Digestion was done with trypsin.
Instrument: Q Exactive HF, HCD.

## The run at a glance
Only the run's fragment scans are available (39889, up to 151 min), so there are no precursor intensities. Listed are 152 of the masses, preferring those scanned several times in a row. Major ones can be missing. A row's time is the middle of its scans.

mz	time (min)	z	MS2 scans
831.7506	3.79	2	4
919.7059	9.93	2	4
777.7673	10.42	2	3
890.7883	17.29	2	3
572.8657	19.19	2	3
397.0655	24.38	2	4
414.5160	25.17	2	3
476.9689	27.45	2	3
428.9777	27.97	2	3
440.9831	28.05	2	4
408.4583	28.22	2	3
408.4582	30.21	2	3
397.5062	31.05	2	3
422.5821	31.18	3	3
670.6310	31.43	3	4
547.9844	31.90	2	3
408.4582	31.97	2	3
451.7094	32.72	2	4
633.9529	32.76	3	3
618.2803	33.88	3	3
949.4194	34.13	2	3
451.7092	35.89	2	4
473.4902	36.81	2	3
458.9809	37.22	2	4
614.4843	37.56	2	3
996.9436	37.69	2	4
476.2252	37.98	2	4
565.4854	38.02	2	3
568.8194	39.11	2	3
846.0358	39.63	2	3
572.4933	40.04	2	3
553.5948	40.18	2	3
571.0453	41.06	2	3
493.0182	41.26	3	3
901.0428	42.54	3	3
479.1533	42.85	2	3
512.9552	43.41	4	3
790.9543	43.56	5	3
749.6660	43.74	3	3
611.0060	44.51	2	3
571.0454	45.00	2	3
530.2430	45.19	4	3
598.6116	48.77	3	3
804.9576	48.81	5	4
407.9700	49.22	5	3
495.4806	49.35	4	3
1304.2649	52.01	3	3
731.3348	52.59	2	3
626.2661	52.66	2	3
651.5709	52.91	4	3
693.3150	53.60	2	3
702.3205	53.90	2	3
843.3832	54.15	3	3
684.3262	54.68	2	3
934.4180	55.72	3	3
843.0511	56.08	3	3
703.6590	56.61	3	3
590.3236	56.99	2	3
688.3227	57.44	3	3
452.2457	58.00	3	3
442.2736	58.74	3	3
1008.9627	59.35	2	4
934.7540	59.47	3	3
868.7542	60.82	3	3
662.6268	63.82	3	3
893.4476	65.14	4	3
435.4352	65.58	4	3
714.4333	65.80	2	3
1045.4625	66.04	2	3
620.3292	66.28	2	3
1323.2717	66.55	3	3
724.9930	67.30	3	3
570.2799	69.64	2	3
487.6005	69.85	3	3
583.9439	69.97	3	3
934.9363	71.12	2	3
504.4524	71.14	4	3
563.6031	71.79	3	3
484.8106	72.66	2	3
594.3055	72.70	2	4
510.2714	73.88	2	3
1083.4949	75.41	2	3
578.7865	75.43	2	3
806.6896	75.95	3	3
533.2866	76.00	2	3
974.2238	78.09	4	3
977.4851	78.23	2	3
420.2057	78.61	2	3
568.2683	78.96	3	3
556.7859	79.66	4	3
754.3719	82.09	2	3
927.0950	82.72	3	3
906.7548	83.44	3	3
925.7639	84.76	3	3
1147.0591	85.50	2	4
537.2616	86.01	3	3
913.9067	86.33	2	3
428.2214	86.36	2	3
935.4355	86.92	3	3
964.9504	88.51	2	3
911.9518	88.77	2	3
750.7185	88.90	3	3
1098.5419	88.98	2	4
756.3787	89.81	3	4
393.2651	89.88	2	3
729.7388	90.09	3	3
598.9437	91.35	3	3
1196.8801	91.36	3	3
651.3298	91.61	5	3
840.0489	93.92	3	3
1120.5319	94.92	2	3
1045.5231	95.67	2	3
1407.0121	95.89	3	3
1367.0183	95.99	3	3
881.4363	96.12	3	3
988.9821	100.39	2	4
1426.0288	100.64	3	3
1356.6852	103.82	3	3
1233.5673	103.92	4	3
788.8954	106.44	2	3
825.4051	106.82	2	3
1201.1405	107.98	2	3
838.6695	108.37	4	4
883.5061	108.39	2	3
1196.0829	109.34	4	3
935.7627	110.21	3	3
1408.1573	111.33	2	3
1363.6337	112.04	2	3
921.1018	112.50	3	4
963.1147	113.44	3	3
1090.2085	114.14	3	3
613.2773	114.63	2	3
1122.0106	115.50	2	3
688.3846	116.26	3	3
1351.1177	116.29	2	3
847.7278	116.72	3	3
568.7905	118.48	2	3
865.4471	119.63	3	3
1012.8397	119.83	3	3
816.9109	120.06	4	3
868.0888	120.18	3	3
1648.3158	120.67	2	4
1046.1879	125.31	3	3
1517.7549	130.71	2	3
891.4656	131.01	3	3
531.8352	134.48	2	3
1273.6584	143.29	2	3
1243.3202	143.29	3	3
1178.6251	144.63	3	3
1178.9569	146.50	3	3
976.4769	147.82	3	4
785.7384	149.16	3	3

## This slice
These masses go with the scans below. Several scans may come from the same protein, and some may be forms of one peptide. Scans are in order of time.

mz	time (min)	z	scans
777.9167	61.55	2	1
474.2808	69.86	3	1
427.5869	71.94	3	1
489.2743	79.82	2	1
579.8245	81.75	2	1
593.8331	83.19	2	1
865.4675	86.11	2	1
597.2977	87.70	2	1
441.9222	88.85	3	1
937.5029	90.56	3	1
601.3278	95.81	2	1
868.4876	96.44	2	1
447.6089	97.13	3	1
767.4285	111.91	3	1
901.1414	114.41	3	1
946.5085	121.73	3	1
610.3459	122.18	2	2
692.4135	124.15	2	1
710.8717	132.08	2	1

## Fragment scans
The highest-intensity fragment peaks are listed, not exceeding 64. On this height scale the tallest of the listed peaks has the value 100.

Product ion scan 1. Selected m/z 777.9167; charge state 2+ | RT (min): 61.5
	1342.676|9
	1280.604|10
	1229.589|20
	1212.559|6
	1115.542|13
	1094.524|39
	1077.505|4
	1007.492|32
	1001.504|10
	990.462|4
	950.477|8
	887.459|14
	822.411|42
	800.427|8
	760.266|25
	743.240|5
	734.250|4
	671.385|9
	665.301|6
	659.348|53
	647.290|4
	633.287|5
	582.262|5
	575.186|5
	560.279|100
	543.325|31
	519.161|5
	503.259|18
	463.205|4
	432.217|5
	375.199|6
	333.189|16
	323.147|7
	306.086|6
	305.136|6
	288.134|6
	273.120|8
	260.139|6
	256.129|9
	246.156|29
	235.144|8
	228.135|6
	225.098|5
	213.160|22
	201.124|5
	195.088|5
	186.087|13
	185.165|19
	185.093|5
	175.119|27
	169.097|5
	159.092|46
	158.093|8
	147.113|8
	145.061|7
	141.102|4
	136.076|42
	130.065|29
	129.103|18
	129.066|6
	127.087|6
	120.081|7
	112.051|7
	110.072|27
Interpreted peaks:
| m/z | ion |
|---|---|
| 543.325 | y5 |
| 175.119 | y1 |
| 213.160 | b2 |
| 1229.589 | y11 |
| 185.165 | a2 |
| 333.189 | y3 |
| 887.459 | y8 |
| 1115.542 | y10 |
| 1001.504 | y9 |
| 671.385 | y6 |
| 1342.676 | y12 |
| 800.427 | y7 |
| 158.093 | y1-NH3 |
| 1212.559 | y11-NH3 |
Shortlist:
1. VILNNNSEQPIGTR [99%]

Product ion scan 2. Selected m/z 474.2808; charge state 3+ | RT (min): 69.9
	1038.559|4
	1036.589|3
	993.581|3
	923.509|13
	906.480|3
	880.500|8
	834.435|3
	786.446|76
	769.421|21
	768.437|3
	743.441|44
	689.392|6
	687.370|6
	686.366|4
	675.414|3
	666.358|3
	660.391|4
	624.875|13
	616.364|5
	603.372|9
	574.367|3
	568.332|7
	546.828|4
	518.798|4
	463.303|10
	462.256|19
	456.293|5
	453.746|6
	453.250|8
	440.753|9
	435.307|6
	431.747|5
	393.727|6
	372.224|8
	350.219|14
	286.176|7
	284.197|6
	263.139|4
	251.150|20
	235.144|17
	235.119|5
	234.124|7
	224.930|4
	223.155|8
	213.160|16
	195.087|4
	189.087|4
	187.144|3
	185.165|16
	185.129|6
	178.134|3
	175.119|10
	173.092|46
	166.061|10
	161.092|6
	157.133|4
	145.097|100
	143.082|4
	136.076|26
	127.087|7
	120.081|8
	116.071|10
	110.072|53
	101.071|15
Interpreted peaks:
| m/z | ion |
|---|---|
| 145.097 | a2 |
| 786.446 | y6 |
| 110.072 | H immonium |
| 173.092 | b2 |
| 769.421 | y6-NH3 |
| 251.150 | internal IH |
| 462.256 | y7++ |
| 185.165 | internal LV-CO |
| 213.160 | internal LV |
| 350.219 | internal VIH |
| 923.509 | y7 |
| 624.875 | y10++ |
| 463.303 | internal LVIH |
| 175.119 | y1 |
| 453.250 | y7-H2O++ |
| 223.155 | internal IH-CO |
| 286.176 | b3 |
| 568.332 | y9++ |
| 393.727 | y6++ |
| 689.392 | y5 |
| 453.746 | y7-NH3++ |
| 284.197 | internal ALV |
| 185.129 | internal AL |
| 235.119 | internal HP |
| 616.364 | y10-NH3++ |
| 518.798 | y8++ |
| 157.133 | internal AL-CO |
| 660.391 | y11++ |
| 906.480 | y7-NH3 |
| 768.437 | y6-H2O |
| 1036.589 | y8 |
Shortlist:
1. TALVIHPTLK(+43.01)ER [75%]

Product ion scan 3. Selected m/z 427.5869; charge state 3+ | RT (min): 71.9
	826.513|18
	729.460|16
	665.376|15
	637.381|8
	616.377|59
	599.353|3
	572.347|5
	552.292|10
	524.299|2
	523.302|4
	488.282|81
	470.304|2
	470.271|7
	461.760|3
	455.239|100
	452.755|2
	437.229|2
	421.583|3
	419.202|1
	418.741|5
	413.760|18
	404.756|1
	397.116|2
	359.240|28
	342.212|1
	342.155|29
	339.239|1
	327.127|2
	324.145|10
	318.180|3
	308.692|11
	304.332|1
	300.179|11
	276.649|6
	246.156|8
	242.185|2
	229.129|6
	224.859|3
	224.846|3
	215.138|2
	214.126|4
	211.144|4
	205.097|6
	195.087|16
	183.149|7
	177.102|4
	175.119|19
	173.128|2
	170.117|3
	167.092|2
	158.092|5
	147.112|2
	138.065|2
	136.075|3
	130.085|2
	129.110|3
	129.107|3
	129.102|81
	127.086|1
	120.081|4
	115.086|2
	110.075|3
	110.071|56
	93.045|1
Interpreted peaks:
| m/z | ion |
|---|---|
| 455.239 | b4 |
| 488.282 | y4 |
| 616.377 | y5 |
| 110.071 | H immonium |
| 342.155 | b3 |
| 359.240 | y3 |
| 175.119 | y1 |
| 826.513 | y7 |
| 413.760 | y7++ |
| 729.460 | y6 |
| 195.087 | b2 |
| 665.376 | b6 |
| 308.692 | y5++ |
| 300.179 | y5-NH3++ |
| 324.145 | b3-H2O |
| 552.292 | b5 |
| 637.381 | a6 |
| 246.156 | y2 |
| 183.149 | internal LP-CO |
| 470.271 | y4-H2O |
| 229.129 | y2-NH3 |
| 205.097 | internal GF |
| 276.649 | b5++ |
| 572.347 | y10++ |
| 158.092 | y1-NH3 |
| 211.144 | internal LP |
| 177.102 | internal GF-CO |
| 120.081 | F immonium |
| 461.760 | b8++ |
| 421.583 | parent-H2O+++ |
| 599.353 | y5-NH3 |
| 318.180 | internal GFL |
| 524.299 | a5 |
| 437.229 | b4-H2O |
| 242.185 | internal LK |
| 452.755 | b8-H2O++ |
| 167.092 | a2 |
| 470.304 | y8++ |
| 339.239 | internal PLK |
| 342.212 | y3-NH3 |
| 404.756 | y7-H2O++ |
Shortlist:
1. HGFLPLKEIAR [99%]

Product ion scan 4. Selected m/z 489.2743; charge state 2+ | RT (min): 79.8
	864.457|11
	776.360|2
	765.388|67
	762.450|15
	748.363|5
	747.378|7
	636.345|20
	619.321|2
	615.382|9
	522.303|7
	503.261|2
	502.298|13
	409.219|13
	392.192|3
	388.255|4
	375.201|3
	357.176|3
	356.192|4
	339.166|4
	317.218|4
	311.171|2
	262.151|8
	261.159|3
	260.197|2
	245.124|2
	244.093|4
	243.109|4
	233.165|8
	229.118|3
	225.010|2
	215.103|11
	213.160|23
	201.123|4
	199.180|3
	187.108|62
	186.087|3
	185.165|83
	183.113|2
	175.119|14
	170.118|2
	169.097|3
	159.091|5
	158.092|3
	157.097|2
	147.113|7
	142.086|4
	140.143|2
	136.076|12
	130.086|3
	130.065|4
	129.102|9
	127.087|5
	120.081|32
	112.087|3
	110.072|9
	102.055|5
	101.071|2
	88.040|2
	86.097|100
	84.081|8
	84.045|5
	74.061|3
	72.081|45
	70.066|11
Interpreted peaks:
| m/z | ion |
|---|---|
| 86.097 | L/I immonium |
| 185.165 | a2 |
| 765.388 | y6 |
| 72.081 | V immonium |
| 213.160 | b2 |
| 636.345 | y5 |
| 175.119 | y1 |
| 136.076 | Y immonium |
| 864.457 | y7 |
| 522.303 | y4 |
| 747.378 | y6-H2O |
| 84.045 | E-H2O immonium |
| 748.363 | y6-NH3 |
| 102.055 | E immonium |
| 201.123 | internal VE-CO |
| 244.093 | internal EN |
| 229.118 | internal VE |
| 186.087 | internal NA |
| 158.092 | y1-NH3 |
| 112.087 | R-NH3 immonium |
| 619.321 | y5-NH3 |
Shortlist:
1. LVENALYR [80%]
2. LVENLAYR [15%]
Two adjacent residues could be the other way round.

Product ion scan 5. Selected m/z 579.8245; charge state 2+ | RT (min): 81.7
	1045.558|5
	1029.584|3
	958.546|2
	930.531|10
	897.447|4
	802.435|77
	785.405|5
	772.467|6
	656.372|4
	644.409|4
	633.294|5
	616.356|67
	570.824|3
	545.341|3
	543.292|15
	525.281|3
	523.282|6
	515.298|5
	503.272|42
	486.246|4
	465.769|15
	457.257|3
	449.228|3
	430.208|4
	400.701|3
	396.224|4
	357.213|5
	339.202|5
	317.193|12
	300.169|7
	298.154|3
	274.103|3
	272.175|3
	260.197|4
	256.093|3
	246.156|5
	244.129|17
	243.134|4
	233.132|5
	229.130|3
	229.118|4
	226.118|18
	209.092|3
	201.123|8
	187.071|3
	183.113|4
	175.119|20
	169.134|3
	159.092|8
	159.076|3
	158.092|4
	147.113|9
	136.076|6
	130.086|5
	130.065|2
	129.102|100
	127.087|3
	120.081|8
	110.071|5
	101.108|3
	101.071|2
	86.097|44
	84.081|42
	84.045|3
Interpreted peaks:
| m/z | ion |
|---|---|
| 802.435 | y6 |
| 616.356 | y5 |
| 86.097 | L/I immonium |
| 503.272 | y4 |
| 84.081 | K-NH3 immonium |
| 175.119 | y1 |
| 244.129 | internal DK |
| 465.769 | y7++ |
| 543.292 | b4 |
| 317.193 | y3 |
| 930.531 | y7 |
| 159.092 | W immonium |
| 201.123 | a2 |
| 300.169 | y3-NH3 |
| 523.282 | y8++ |
| 1045.558 | y8 |
| 785.405 | y6-NH3 |
| 357.213 | b3 |
| 339.202 | b3-H2O |
| 246.156 | y2 |
| 515.298 | a4 |
| 486.246 | y4-NH3 |
| 656.372 | b5 |
| 229.118 | b2 |
| 430.208 | internal DKW |
| 158.092 | y1-NH3 |
| 525.281 | b4-H2O |
| 101.108 | K immonium |
| 570.824 | parent-H2O++ |
| 229.130 | y2-NH3 |
Shortlist:
1. LDKWLWAAR [99%]

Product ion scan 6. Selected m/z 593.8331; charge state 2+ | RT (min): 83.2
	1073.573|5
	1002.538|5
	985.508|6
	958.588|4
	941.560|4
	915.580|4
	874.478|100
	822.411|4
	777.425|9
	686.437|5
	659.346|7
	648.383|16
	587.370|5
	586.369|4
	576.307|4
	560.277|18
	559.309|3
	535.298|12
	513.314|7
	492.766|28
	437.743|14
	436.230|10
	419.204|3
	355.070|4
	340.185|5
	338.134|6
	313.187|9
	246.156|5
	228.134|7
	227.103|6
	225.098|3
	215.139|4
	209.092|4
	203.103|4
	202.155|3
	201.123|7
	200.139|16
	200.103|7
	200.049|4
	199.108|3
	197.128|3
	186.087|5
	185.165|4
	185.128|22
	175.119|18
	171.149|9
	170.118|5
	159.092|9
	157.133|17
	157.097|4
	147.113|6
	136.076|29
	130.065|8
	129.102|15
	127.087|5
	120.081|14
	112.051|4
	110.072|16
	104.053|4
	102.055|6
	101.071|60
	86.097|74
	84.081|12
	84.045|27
Interpreted peaks:
| m/z | ion |
|---|---|
| 874.478 | y7 |
| 86.097 | L/I immonium |
| 101.071 | Q immonium |
| 492.766 | y8-H2O++ |
| 84.045 | E-H2O immonium |
| 185.128 | b2 |
| 175.119 | y1 |
| 157.133 | a2 |
| 648.383 | y5 |
| 120.081 | F immonium |
| 437.743 | y7++ |
| 535.298 | y4 |
| 436.230 | y3 |
| 777.425 | y6 |
| 313.187 | b3 |
| 200.103 | internal AQ |
| 227.103 | internal PE |
| 985.508 | y8-NH3 |
| 102.055 | E immonium |
| 340.185 | internal PEL |
| 1073.573 | y9 |
| 1002.538 | y8 |
| 209.092 | internal PE-H2O |
| 419.204 | y3-NH3 |
| 199.108 | internal PE-CO |
Shortlist:
1. IAQPELVNFR [99%]

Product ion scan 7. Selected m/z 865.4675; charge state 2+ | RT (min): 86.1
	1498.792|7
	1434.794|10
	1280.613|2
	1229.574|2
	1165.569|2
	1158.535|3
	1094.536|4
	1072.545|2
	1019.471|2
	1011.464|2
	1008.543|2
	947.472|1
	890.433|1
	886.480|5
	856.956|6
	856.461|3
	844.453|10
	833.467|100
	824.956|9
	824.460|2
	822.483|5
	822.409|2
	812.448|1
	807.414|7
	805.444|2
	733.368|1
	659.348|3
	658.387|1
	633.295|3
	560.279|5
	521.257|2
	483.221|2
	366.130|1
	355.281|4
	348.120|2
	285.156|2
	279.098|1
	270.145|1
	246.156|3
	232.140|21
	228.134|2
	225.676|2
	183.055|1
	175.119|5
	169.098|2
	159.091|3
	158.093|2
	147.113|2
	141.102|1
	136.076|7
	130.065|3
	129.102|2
Interpreted peaks:
| m/z | ion |
|---|---|
| 833.467 | parent-CH4SO++ |
| 232.140 | y2 |
| 844.453 | y8 |
| 1434.794 | b14-CH4SO |
| 1498.792 | b14 |
| 856.956 | parent-NH3++ |
| 822.483 | b8-CH4SO |
| 175.119 | y1 |
| 886.480 | b8 |
| 355.281 | a3 |
| 856.461 | parent-H2O++ |
| 158.093 | y1-NH3 |
| 1008.543 | b10-CH4SO |
| 1072.545 | b10 |
| 658.387 | y6 |
Shortlist:
1. RLIM(+15.99)GLADGEVLVDGR [90%]

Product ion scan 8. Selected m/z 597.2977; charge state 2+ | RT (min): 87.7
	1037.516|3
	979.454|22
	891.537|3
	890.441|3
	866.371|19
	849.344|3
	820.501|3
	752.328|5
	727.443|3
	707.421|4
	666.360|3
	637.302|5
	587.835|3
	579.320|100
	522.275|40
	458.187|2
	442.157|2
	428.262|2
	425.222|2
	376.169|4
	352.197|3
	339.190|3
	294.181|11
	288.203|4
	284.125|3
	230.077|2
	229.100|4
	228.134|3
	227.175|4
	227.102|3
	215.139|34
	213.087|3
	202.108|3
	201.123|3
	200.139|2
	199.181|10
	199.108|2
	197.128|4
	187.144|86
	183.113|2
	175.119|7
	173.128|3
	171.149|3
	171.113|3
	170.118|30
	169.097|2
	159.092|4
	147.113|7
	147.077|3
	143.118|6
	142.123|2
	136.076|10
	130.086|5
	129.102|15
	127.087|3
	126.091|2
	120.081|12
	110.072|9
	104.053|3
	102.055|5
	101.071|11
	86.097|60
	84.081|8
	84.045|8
Interpreted peaks:
| m/z | ion |
|---|---|
| 187.144 | a2 |
| 86.097 | L/I immonium |
| 522.275 | y4 |
| 215.139 | b2 |
| 979.454 | y8 |
| 866.371 | y7 |
| 129.102 | y1-H2O |
| 120.081 | F immonium |
| 294.181 | y2 |
| 199.181 | internal LL-CO |
| 84.081 | K-NH3 immonium |
| 147.113 | y1 |
| 752.328 | y6 |
| 130.086 | y1-NH3 |
| 637.302 | y5 |
| 229.100 | internal PM |
| 227.175 | internal LL |
| 197.128 | b2-H2O |
| 376.169 | internal PMF |
| 228.134 | internal LN |
| 104.053 | M immonium |
| 849.344 | y7-NH3 |
| 213.087 | internal DP |
| 200.139 | internal LN-CO |
| 230.077 | internal NN(+0.98) |
| 425.222 | y3 |
| 442.157 | internal NN(+0.98)DP |
| 458.187 | internal LNN(+0.98)D |
Shortlist:
1. TLLNN(+0.98)DPMFK [98%]

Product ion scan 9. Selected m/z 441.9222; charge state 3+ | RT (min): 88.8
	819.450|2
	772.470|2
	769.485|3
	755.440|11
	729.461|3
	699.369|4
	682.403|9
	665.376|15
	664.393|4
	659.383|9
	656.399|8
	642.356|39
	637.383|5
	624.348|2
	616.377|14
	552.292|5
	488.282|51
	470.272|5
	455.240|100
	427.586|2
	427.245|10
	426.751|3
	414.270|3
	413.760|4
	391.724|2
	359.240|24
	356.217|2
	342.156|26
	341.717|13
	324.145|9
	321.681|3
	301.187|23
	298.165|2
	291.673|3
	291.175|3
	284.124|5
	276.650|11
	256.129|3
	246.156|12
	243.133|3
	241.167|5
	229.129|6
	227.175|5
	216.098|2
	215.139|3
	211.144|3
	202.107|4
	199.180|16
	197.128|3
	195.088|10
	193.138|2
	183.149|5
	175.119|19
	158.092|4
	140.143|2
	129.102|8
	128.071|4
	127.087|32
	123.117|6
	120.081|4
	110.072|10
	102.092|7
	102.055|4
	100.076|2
Compared with scan 3, this peptide measures about 43.01 Da heavier. The peaks in common include scan 3's b4, b5, b5++, b6, y1, y2, y3 and y4. Shifted by that mass: that scan's y5 to 659.383, y6 to 772.470.
Interpreted peaks:
| m/z | ion |
|---|---|
| 455.240 | b4 |
| 488.282 | y4 |
| 642.356 | y5-NH3 |
| 342.156 | b3 |
| 359.240 | y3 |
| 175.119 | y1 |
| 665.376 | b6 |
| 246.156 | y2 |
| 276.650 | b5++ |
| 755.440 | y6-NH3 |
| 110.072 | H immonium |
| 195.088 | b2 |
| 427.245 | a4 |
| 659.383 | y5 |
| 324.145 | b3-H2O |
| 229.129 | y2-NH3 |
| 470.272 | y4-H2O |
| 183.149 | internal LP-CO |
| 552.292 | b5 |
| 637.383 | a6 |
| 120.081 | F immonium |
| 102.055 | E immonium |
| 158.092 | y1-NH3 |
| 426.751 | y7-NH3++ |
| 243.133 | internal EI |
| 215.139 | internal EI-CO |
| 321.681 | y5-NH3++ |
| 211.144 | internal LP |
| 819.450 | b7-NH3 |
| 772.470 | y6 |
Shortlist:
1. HGFLPLK(+43.01)EIAR [90%]

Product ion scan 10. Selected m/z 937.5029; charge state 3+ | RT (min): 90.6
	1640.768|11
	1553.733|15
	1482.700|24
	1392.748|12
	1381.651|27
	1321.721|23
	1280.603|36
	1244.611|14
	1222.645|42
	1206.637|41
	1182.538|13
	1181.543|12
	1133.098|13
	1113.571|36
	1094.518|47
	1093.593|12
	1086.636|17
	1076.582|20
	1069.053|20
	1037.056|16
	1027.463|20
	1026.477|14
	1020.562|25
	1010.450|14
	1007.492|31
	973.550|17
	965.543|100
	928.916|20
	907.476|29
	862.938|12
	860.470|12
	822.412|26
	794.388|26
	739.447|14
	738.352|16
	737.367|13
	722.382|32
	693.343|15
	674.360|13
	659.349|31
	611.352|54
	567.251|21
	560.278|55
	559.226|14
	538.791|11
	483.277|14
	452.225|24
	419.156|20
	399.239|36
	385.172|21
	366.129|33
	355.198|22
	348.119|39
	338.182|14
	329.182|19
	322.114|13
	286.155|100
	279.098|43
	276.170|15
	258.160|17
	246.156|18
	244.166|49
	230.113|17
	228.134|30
Interpreted peaks:
| m/z | ion |
|---|---|
| 286.155 | b2 |
| 965.543 | y9 |
| 611.352 | y6 |
| 244.166 | y2 |
| 1222.645 | y11 |
| 1206.637 | y23++ |
| 399.239 | b3 |
| 228.134 | internal LGG |
| 1321.721 | y12 |
| 355.198 | y3-NH3 |
| 1076.582 | y10-NH3 |
| 1069.053 | y21++ |
| 258.160 | a2 |
| 973.550 | b8 |
| 1086.636 | b9 |
| 1037.056 | y21-CH4SO++ |
| 276.170 | internal FK |
| 483.277 | y9++ |
| 739.447 | y7 |
| 1133.098 | y22++ |
| 674.360 | b12++ |
| 860.470 | b7 |
| 1093.593 | y10 |
| 862.938 | y17++ |
| 1392.748 | y13 |
| 538.791 | y10-NH3++ |
Shortlist:
1. VWIFKGEILGGM(+15.99)AAVEQPEKPAAQPK [99%]

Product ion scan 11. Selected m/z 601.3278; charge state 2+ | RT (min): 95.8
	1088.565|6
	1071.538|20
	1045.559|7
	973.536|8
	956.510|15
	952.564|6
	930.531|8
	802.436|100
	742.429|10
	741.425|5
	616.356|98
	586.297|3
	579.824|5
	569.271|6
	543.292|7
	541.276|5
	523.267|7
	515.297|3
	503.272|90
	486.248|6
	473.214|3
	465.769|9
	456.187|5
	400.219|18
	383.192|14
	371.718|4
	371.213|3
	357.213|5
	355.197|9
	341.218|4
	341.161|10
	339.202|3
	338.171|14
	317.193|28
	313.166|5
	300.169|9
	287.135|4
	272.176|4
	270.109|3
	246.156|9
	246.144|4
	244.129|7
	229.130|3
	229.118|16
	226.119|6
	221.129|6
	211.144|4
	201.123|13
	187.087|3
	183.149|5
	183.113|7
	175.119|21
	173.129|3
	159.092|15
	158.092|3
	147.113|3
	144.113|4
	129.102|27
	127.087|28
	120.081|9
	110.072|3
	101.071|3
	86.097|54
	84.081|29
Relative to scan 5, this peptide measures about 43.01 Da heavier. Shared peaks include scan 5's b2, y1, y2, y3, y4, y5 and y6. Shifted by that mass: scan 5's b3 to 400.219, b4 to 586.297, y7 to 973.536, y8 to 1088.565.
Interpreted peaks:
| m/z | ion |
|---|---|
| 802.436 | y6 |
| 616.356 | y5 |
| 503.272 | y4 |
| 86.097 | L/I immonium |
| 317.193 | y3 |
| 175.119 | y1 |
| 1071.538 | y8-NH3 |
| 400.219 | b3 |
| 229.118 | b2 |
| 159.092 | W immonium |
| 383.192 | b3-NH3 |
| 201.123 | a2 |
| 246.156 | y2 |
| 300.169 | y3-NH3 |
| 973.536 | y7 |
| 1088.565 | y8 |
| 569.271 | b4-NH3 |
| 486.248 | y4-NH3 |
| 287.135 | internal DK(+43.01) |
| 229.130 | y2-NH3 |
| 473.214 | internal DK(+43.01)W |
| 586.297 | b4 |
| 158.092 | y1-NH3 |
Shortlist:
1. LDK(+43.01)WLWAAR [85%]

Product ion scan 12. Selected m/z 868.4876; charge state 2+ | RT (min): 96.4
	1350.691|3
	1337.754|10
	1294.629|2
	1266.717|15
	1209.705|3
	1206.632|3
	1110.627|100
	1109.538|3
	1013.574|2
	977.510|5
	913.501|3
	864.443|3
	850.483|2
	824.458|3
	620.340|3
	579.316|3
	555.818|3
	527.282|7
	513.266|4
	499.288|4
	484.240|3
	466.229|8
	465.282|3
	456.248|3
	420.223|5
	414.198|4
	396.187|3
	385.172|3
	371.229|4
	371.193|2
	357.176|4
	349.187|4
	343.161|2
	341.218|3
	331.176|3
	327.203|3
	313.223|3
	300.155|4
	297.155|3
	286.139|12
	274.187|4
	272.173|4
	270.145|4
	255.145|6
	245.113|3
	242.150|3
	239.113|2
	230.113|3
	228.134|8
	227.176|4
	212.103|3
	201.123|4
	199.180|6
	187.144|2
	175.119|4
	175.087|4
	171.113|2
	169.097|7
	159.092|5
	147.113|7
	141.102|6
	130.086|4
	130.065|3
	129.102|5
Interpreted peaks:
| m/z | ion |
|---|---|
| 1110.627 | y10 |
| 1266.717 | y12 |
| 286.139 | b3 |
| 1337.754 | y13 |
| 228.134 | internal IN |
| 169.097 | internal PA |
| 527.282 | b6 |
| 141.102 | internal PA-CO |
| 274.187 | y2 |
| 175.119 | y1 |
| 357.176 | internal DIAG |
| 300.155 | internal ADI |
| 499.288 | a6 |
| 555.818 | y10++ |
| 341.218 | internal INI |
| 242.150 | internal QI |
| 297.155 | internal PAQ |
| 1209.705 | y11 |
| 1013.574 | y9 |
| 171.113 | b2 |
| 371.193 | internal ADIA |
Shortlist:
1. VADIAGVPAQINIAEVR [99%]

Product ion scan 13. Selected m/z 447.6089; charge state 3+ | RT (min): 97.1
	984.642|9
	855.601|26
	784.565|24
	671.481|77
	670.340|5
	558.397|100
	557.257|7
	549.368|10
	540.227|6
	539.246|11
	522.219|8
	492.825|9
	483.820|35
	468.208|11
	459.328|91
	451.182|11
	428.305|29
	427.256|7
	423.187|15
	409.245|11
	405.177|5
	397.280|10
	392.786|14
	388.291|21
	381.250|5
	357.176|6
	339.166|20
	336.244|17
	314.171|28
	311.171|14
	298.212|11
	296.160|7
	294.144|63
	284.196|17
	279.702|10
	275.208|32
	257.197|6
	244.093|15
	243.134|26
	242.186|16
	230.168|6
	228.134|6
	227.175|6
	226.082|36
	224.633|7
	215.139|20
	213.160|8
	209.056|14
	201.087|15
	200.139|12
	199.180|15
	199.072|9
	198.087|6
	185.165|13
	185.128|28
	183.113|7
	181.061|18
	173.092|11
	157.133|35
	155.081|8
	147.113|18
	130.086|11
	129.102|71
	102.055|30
Interpreted peaks:
| m/z | ion |
|---|---|
| 558.397 | y5 |
| 459.328 | y4 |
| 671.481 | y6 |
| 129.102 | y1-H2O |
| 226.082 | b2-H2O |
| 483.820 | y9-H2O++ |
| 157.133 | internal AL-CO |
| 275.208 | y2 |
| 102.055 | a1 |
| 428.305 | y8++ |
| 185.128 | internal AL |
| 314.171 | internal LEA |
| 243.134 | internal LE |
| 855.601 | y8 |
| 784.565 | y7 |
| 388.291 | y3 |
| 339.166 | b3-H2O |
| 215.139 | internal LE-CO |
| 147.113 | y1 |
| 336.244 | y6++ |
| 284.196 | internal LVA |
| 242.186 | internal LK |
| 244.093 | b2 |
| 199.180 | internal LL-CO |
| 201.087 | internal EA |
| 392.786 | y7++ |
| 185.165 | internal LV-CO |
| 200.139 | internal NL-CO |
| 298.212 | internal ALL |
| 468.208 | b4-H2O |
| 539.246 | b5-H2O |
| 130.086 | y1-NH3 |
| 173.092 | internal EA-CO |
| 279.702 | y5++ |
| 397.280 | internal ALLV |
| 549.368 | y10++ |
| 492.825 | y9++ |
| 984.642 | y9 |
| 213.160 | internal LV |
| 427.256 | internal LEAL |
| 296.160 | internal LEA-H2O |
| 557.257 | b5 |
| 227.175 | internal LL |
| 357.176 | b3 |
| 257.197 | y2-H2O |
| 228.134 | internal NL |
| 540.227 | b5-NH3 |
| 230.168 | y4++ |
| 670.340 | b6 |
Shortlist:
1. ENLEALLVALKK [99%]

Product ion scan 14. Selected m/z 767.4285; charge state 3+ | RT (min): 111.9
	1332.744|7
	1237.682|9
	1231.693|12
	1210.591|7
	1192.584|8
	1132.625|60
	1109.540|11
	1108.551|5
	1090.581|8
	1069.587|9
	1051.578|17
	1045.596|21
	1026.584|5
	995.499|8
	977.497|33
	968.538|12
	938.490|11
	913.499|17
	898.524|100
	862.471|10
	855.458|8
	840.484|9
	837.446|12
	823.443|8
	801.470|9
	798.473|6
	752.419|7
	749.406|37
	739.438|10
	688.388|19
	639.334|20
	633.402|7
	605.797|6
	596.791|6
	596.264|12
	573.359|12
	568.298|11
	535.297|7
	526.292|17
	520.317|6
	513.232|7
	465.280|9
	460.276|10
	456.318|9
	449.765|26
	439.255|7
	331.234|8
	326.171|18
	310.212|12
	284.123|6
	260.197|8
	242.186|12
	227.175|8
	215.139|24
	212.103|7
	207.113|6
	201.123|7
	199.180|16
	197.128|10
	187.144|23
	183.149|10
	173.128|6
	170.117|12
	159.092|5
Interpreted peaks: no assignments
Shortlist: not identified

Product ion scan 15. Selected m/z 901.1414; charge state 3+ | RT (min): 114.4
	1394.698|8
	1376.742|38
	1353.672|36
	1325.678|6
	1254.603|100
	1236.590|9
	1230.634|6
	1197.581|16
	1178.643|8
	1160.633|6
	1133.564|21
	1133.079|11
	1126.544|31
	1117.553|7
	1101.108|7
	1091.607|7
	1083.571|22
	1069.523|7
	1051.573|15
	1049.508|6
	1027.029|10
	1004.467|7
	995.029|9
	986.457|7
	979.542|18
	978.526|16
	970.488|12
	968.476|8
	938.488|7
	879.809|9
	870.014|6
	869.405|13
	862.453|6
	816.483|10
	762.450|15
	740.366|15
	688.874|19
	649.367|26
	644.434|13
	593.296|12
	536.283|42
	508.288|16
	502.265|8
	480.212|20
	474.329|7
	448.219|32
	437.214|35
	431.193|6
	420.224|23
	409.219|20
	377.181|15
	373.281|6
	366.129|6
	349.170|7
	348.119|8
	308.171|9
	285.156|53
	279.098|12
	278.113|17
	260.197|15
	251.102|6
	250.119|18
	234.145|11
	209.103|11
Interpreted peaks:
| m/z | ion |
|---|---|
| 536.283 | b5 |
| 1376.742 | y13 |
| 437.214 | b4 |
| 649.367 | b6 |
| 1083.571 | y20++ |
| 409.219 | a4 |
| 688.874 | y13++ |
| 979.542 | y9 |
| 978.526 | b9 |
| 508.288 | a5 |
| 1051.573 | y20-CH4SO++ |
| 762.450 | b7 |
| 260.197 | y2 |
| 644.434 | y6 |
| 970.488 | y18++ |
| 1027.029 | y19++ |
| 816.483 | y8 |
| 308.171 | internal AHV |
| 879.809 | parent-CH4SO+++ |
| 995.029 | y19-CH4SO++ |
| 1178.643 | b11 |
| 938.488 | y18-CH4SO++ |
| 474.329 | y4 |
| 1091.607 | b10 |
| 373.281 | y3 |
| 1160.633 | b11-H2O |
| 1325.678 | b12 |
| 862.453 | y16++ |
Shortlist:
1. LDAHVLITDLSM(+15.99)PGDKYGDGITLIK [99%]

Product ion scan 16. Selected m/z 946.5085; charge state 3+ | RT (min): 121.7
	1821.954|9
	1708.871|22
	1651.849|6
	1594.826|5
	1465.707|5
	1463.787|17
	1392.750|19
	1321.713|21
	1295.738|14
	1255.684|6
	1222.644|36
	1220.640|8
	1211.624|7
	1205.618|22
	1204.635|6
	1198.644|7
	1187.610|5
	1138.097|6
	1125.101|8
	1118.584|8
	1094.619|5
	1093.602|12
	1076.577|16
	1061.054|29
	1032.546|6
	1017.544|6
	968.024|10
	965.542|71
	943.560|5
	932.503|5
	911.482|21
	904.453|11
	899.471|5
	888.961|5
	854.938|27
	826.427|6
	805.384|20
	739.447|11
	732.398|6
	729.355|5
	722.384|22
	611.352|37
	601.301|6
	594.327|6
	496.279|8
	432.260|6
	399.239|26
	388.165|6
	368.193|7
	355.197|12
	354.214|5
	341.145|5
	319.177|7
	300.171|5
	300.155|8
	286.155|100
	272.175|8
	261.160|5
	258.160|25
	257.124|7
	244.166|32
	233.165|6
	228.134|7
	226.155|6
Relative to scan 10, the neutral mass is about 27.02 Da heavier. Shared peaks include that scan's y2, y6, y7, y9, y10, y11, y12 and y13.
Interpreted peaks:
| m/z | ion |
|---|---|
| 286.155 | b2 |
| 965.542 | y9 |
| 611.352 | y6 |
| 1222.644 | y11 |
| 244.166 | y2 |
| 1061.054 | y21++ |
| 854.938 | y17++ |
| 399.239 | b3 |
| 258.160 | a2 |
| 1205.618 | y11-NH3 |
| 1708.871 | y17 |
| 1321.713 | y12 |
| 911.482 | y18++ |
| 1392.750 | y13 |
| 1463.787 | y14 |
| 1076.577 | y10-NH3 |
| 355.197 | y3-NH3 |
| 1093.602 | y10 |
| 739.447 | y7 |
| 968.024 | y19++ |
| 1821.954 | y18 |
| 300.155 | internal GEI |
| 272.175 | internal WI-CO |
| 319.177 | internal FK(+43.01) |
| 1211.624 | y23-NH3++ |
| 228.134 | internal LGG |
| 368.193 | internal PAAQ |
| 826.427 | y16++ |
| 1651.849 | y16 |
| 594.327 | y6-NH3 |
| 233.165 | internal IF-CO |
| 1138.097 | y22-NH3++ |
| 432.260 | internal IFK(+43.01) |
| 1204.635 | y11-H2O |
| 732.398 | y14++ |
| 1032.546 | y20++ |
| 226.155 | y2-H2O |
| 354.214 | y3-H2O |
| 261.160 | internal IF |
| 300.171 | internal WI |
| 1594.826 | y15 |
Shortlist:
1. VWIFK(+43.01)GEILGGMAAVEQPEKPAAQPK [90%]

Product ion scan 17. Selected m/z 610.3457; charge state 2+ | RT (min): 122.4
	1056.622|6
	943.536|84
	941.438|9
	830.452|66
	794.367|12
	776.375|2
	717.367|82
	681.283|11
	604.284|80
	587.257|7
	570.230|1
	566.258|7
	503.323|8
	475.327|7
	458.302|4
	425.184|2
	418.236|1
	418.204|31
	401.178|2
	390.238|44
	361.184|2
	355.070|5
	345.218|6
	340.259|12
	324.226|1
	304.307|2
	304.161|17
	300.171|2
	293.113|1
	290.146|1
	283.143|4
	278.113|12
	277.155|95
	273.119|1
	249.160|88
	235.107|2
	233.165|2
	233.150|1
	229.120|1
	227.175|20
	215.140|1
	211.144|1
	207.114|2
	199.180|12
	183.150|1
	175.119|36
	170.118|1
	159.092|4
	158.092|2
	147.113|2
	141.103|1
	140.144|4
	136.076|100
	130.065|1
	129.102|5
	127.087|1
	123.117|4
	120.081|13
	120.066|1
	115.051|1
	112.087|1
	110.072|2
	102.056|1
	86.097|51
Interpreted peaks:
| m/z | ion |
|---|---|
| 136.076 | Y immonium |
| 277.155 | b2 |
| 249.160 | a2 |
| 943.536 | y8 |
| 717.367 | y6 |
| 604.284 | y5 |
| 830.452 | y7 |
| 86.097 | L/I immonium |
| 390.238 | b3 |
| 175.119 | y1 |
| 418.204 | y4 |
| 227.175 | internal LL |
| 199.180 | internal LL-CO |
| 340.259 | internal LLL |
| 503.323 | b4 |
| 475.327 | a4 |
| 587.257 | y5-NH3 |
| 1056.622 | y9 |
| 159.092 | W immonium |
| 401.178 | y4-NH3 |
| 158.092 | y1-NH3 |
| 361.184 | y3 |
| 300.171 | internal LW |
| 273.119 | y2-NH3 |
| 290.146 | y2 |
| 112.087 | R-NH3 immonium |
Shortlist:
1. YLLLLWGADR [99%]

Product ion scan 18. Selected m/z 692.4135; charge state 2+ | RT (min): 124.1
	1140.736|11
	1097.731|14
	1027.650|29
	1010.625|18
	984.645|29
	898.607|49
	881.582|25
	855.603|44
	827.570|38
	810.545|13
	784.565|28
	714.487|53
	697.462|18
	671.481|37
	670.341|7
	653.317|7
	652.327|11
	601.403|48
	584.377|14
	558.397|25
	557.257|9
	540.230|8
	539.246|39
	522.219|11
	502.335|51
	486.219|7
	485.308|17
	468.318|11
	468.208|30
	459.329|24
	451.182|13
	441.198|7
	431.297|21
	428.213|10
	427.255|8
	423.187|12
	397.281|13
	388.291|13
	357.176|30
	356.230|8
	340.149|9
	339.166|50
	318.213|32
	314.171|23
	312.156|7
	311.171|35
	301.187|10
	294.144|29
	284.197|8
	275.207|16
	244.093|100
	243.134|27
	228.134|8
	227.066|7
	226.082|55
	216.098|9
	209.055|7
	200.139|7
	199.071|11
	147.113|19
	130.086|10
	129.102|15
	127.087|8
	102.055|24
Against scan 13, this peptide measures about 43.01 Da heavier. Recurring here: scan 13's b2, b3, b5, b6 and y1. Moved by the same mass: scan 13's y2 to 318.213, y3 to 431.297, y4 to 502.335, y5 to 601.403, y6 to 714.487.
Interpreted peaks:
| m/z | ion |
|---|---|
| 244.093 | b2 |
| 226.082 | b2-H2O |
| 714.487 | y6 |
| 502.335 | y4 |
| 339.166 | b3-H2O |
| 898.607 | y8 |
| 601.403 | y5 |
| 539.246 | b5-H2O |
| 827.570 | y7 |
| 318.213 | y2 |
| 468.208 | b4-H2O |
| 357.176 | b3 |
| 1027.650 | y9 |
| 243.134 | internal LE |
| 881.582 | y8-NH3 |
| 102.055 | a1 |
| 314.171 | internal LEA |
| 431.297 | y3 |
| 147.113 | y1 |
| 697.462 | y6-NH3 |
| 1010.625 | y9-NH3 |
| 485.308 | y4-NH3 |
| 129.102 | y1-H2O |
| 584.377 | y5-NH3 |
| 810.545 | y7-NH3 |
| 397.281 | internal ALLV |
| 652.327 | b6-H2O |
| 1140.736 | y10 |
| 301.187 | y2-NH3 |
| 428.213 | internal NLEA |
| 130.086 | y1-NH3 |
| 340.149 | b3-NH3 |
| 216.098 | a2 |
| 557.257 | b5 |
| 284.197 | internal LVA |
| 427.255 | internal LEAL |
| 228.134 | internal NL |
| 356.230 | internal ALK(+43.01) |
| 540.230 | b5-NH3 |
| 670.341 | b6 |
| 227.066 | b2-NH3 |
| 486.219 | b4 |
| 200.139 | internal NL-CO |
| 653.317 | b6-NH3 |
Shortlist:
1. ENLEALLVALK(+43.01)K [90%]

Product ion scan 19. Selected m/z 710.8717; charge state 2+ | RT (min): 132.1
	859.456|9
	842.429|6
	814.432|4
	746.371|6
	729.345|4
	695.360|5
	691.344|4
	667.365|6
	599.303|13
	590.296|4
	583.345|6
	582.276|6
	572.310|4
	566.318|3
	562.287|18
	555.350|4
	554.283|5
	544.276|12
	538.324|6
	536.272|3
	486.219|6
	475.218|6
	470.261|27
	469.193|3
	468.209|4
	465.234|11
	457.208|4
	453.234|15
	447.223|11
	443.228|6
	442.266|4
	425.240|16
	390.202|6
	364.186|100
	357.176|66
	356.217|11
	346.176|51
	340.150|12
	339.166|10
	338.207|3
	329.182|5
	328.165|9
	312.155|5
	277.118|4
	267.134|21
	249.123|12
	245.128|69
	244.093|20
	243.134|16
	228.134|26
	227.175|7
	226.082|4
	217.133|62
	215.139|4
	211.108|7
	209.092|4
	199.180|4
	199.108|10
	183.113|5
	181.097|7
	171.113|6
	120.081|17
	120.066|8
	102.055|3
Interpreted peaks:
| m/z | ion |
|---|---|
| 364.186 | y3 |
| 245.128 | internal FP |
| 357.176 | b3 |
| 217.133 | internal FP-CO |
| 346.176 | y3-H2O |
| 470.261 | b4 |
| 228.134 | b2 |
| 267.134 | y2 |
| 244.093 | internal NE |
| 562.287 | y5 |
| 120.081 | F immonium |
| 243.134 | internal EL |
| 453.234 | b4-NH3 |
| 544.276 | y5-H2O |
| 340.150 | b3-NH3 |
| 249.123 | y2-H2O |
| 447.223 | y4-H2O |
| 356.217 | internal ELL |
| 465.234 | y4 |
| 199.108 | internal PT |
| 339.166 | b3-H2O |
| 859.456 | b7 |
| 120.066 | y1 |
| 181.097 | internal PT-H2O |
| 227.175 | internal LL |
| 211.108 | b2-NH3 |
| 171.113 | internal PT-CO |
| 583.345 | b5 |
| 475.218 | internal EFPT |
| 443.228 | internal FPTP |
| 390.202 | internal LEF |
| 842.429 | b7-NH3 |
| 695.360 | b6-NH3 |
| 329.182 | a3 |
| 442.266 | a4 |
| 691.344 | y6-H2O |
| 555.350 | a5 |
| 277.118 | internal EF |
| 226.082 | internal NE-H2O |
| 215.139 | internal EL-CO |
| 199.180 | internal LL-CO |
| 338.207 | internal ELL-H2O |
| 566.318 | b5-NH3 |
| 102.055 | y1-H2O |
Shortlist:
1. LNELLEFPTPFT [98%]

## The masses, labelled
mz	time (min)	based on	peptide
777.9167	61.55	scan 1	VILNNNSEQPIGTR
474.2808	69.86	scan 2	TALVIHPTLK(+43.01)ER (uncertain)
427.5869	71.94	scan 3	HGFLPLKEIAR
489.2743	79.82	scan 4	LVENALYR (uncertain)
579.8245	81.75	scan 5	LDKWLWAAR
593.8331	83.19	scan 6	IAQPELVNFR
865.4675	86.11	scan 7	RLIM(+15.99)GLADGEVLVDGR
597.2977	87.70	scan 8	TLLNN(+0.98)DPMFK
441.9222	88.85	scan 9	HGFLPLK(+43.01)EIAR
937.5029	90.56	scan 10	VWIFKGEILGGM(+15.99)AAVEQPEKPAAQPK
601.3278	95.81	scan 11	LDK(+43.01)WLWAAR
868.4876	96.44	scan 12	VADIAGVPAQINIAEVR
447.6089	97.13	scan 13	ENLEALLVALKK
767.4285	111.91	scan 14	unassigned
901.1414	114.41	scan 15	LDAHVLITDLSM(+15.99)PGDKYGDGITLIK
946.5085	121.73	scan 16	VWIFK(+43.01)GEILGGMAAVEQPEKPAAQPK
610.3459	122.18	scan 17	YLLLLWGADR
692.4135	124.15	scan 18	ENLEALLVALK(+43.01)K
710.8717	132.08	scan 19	LNELLEFPTPFT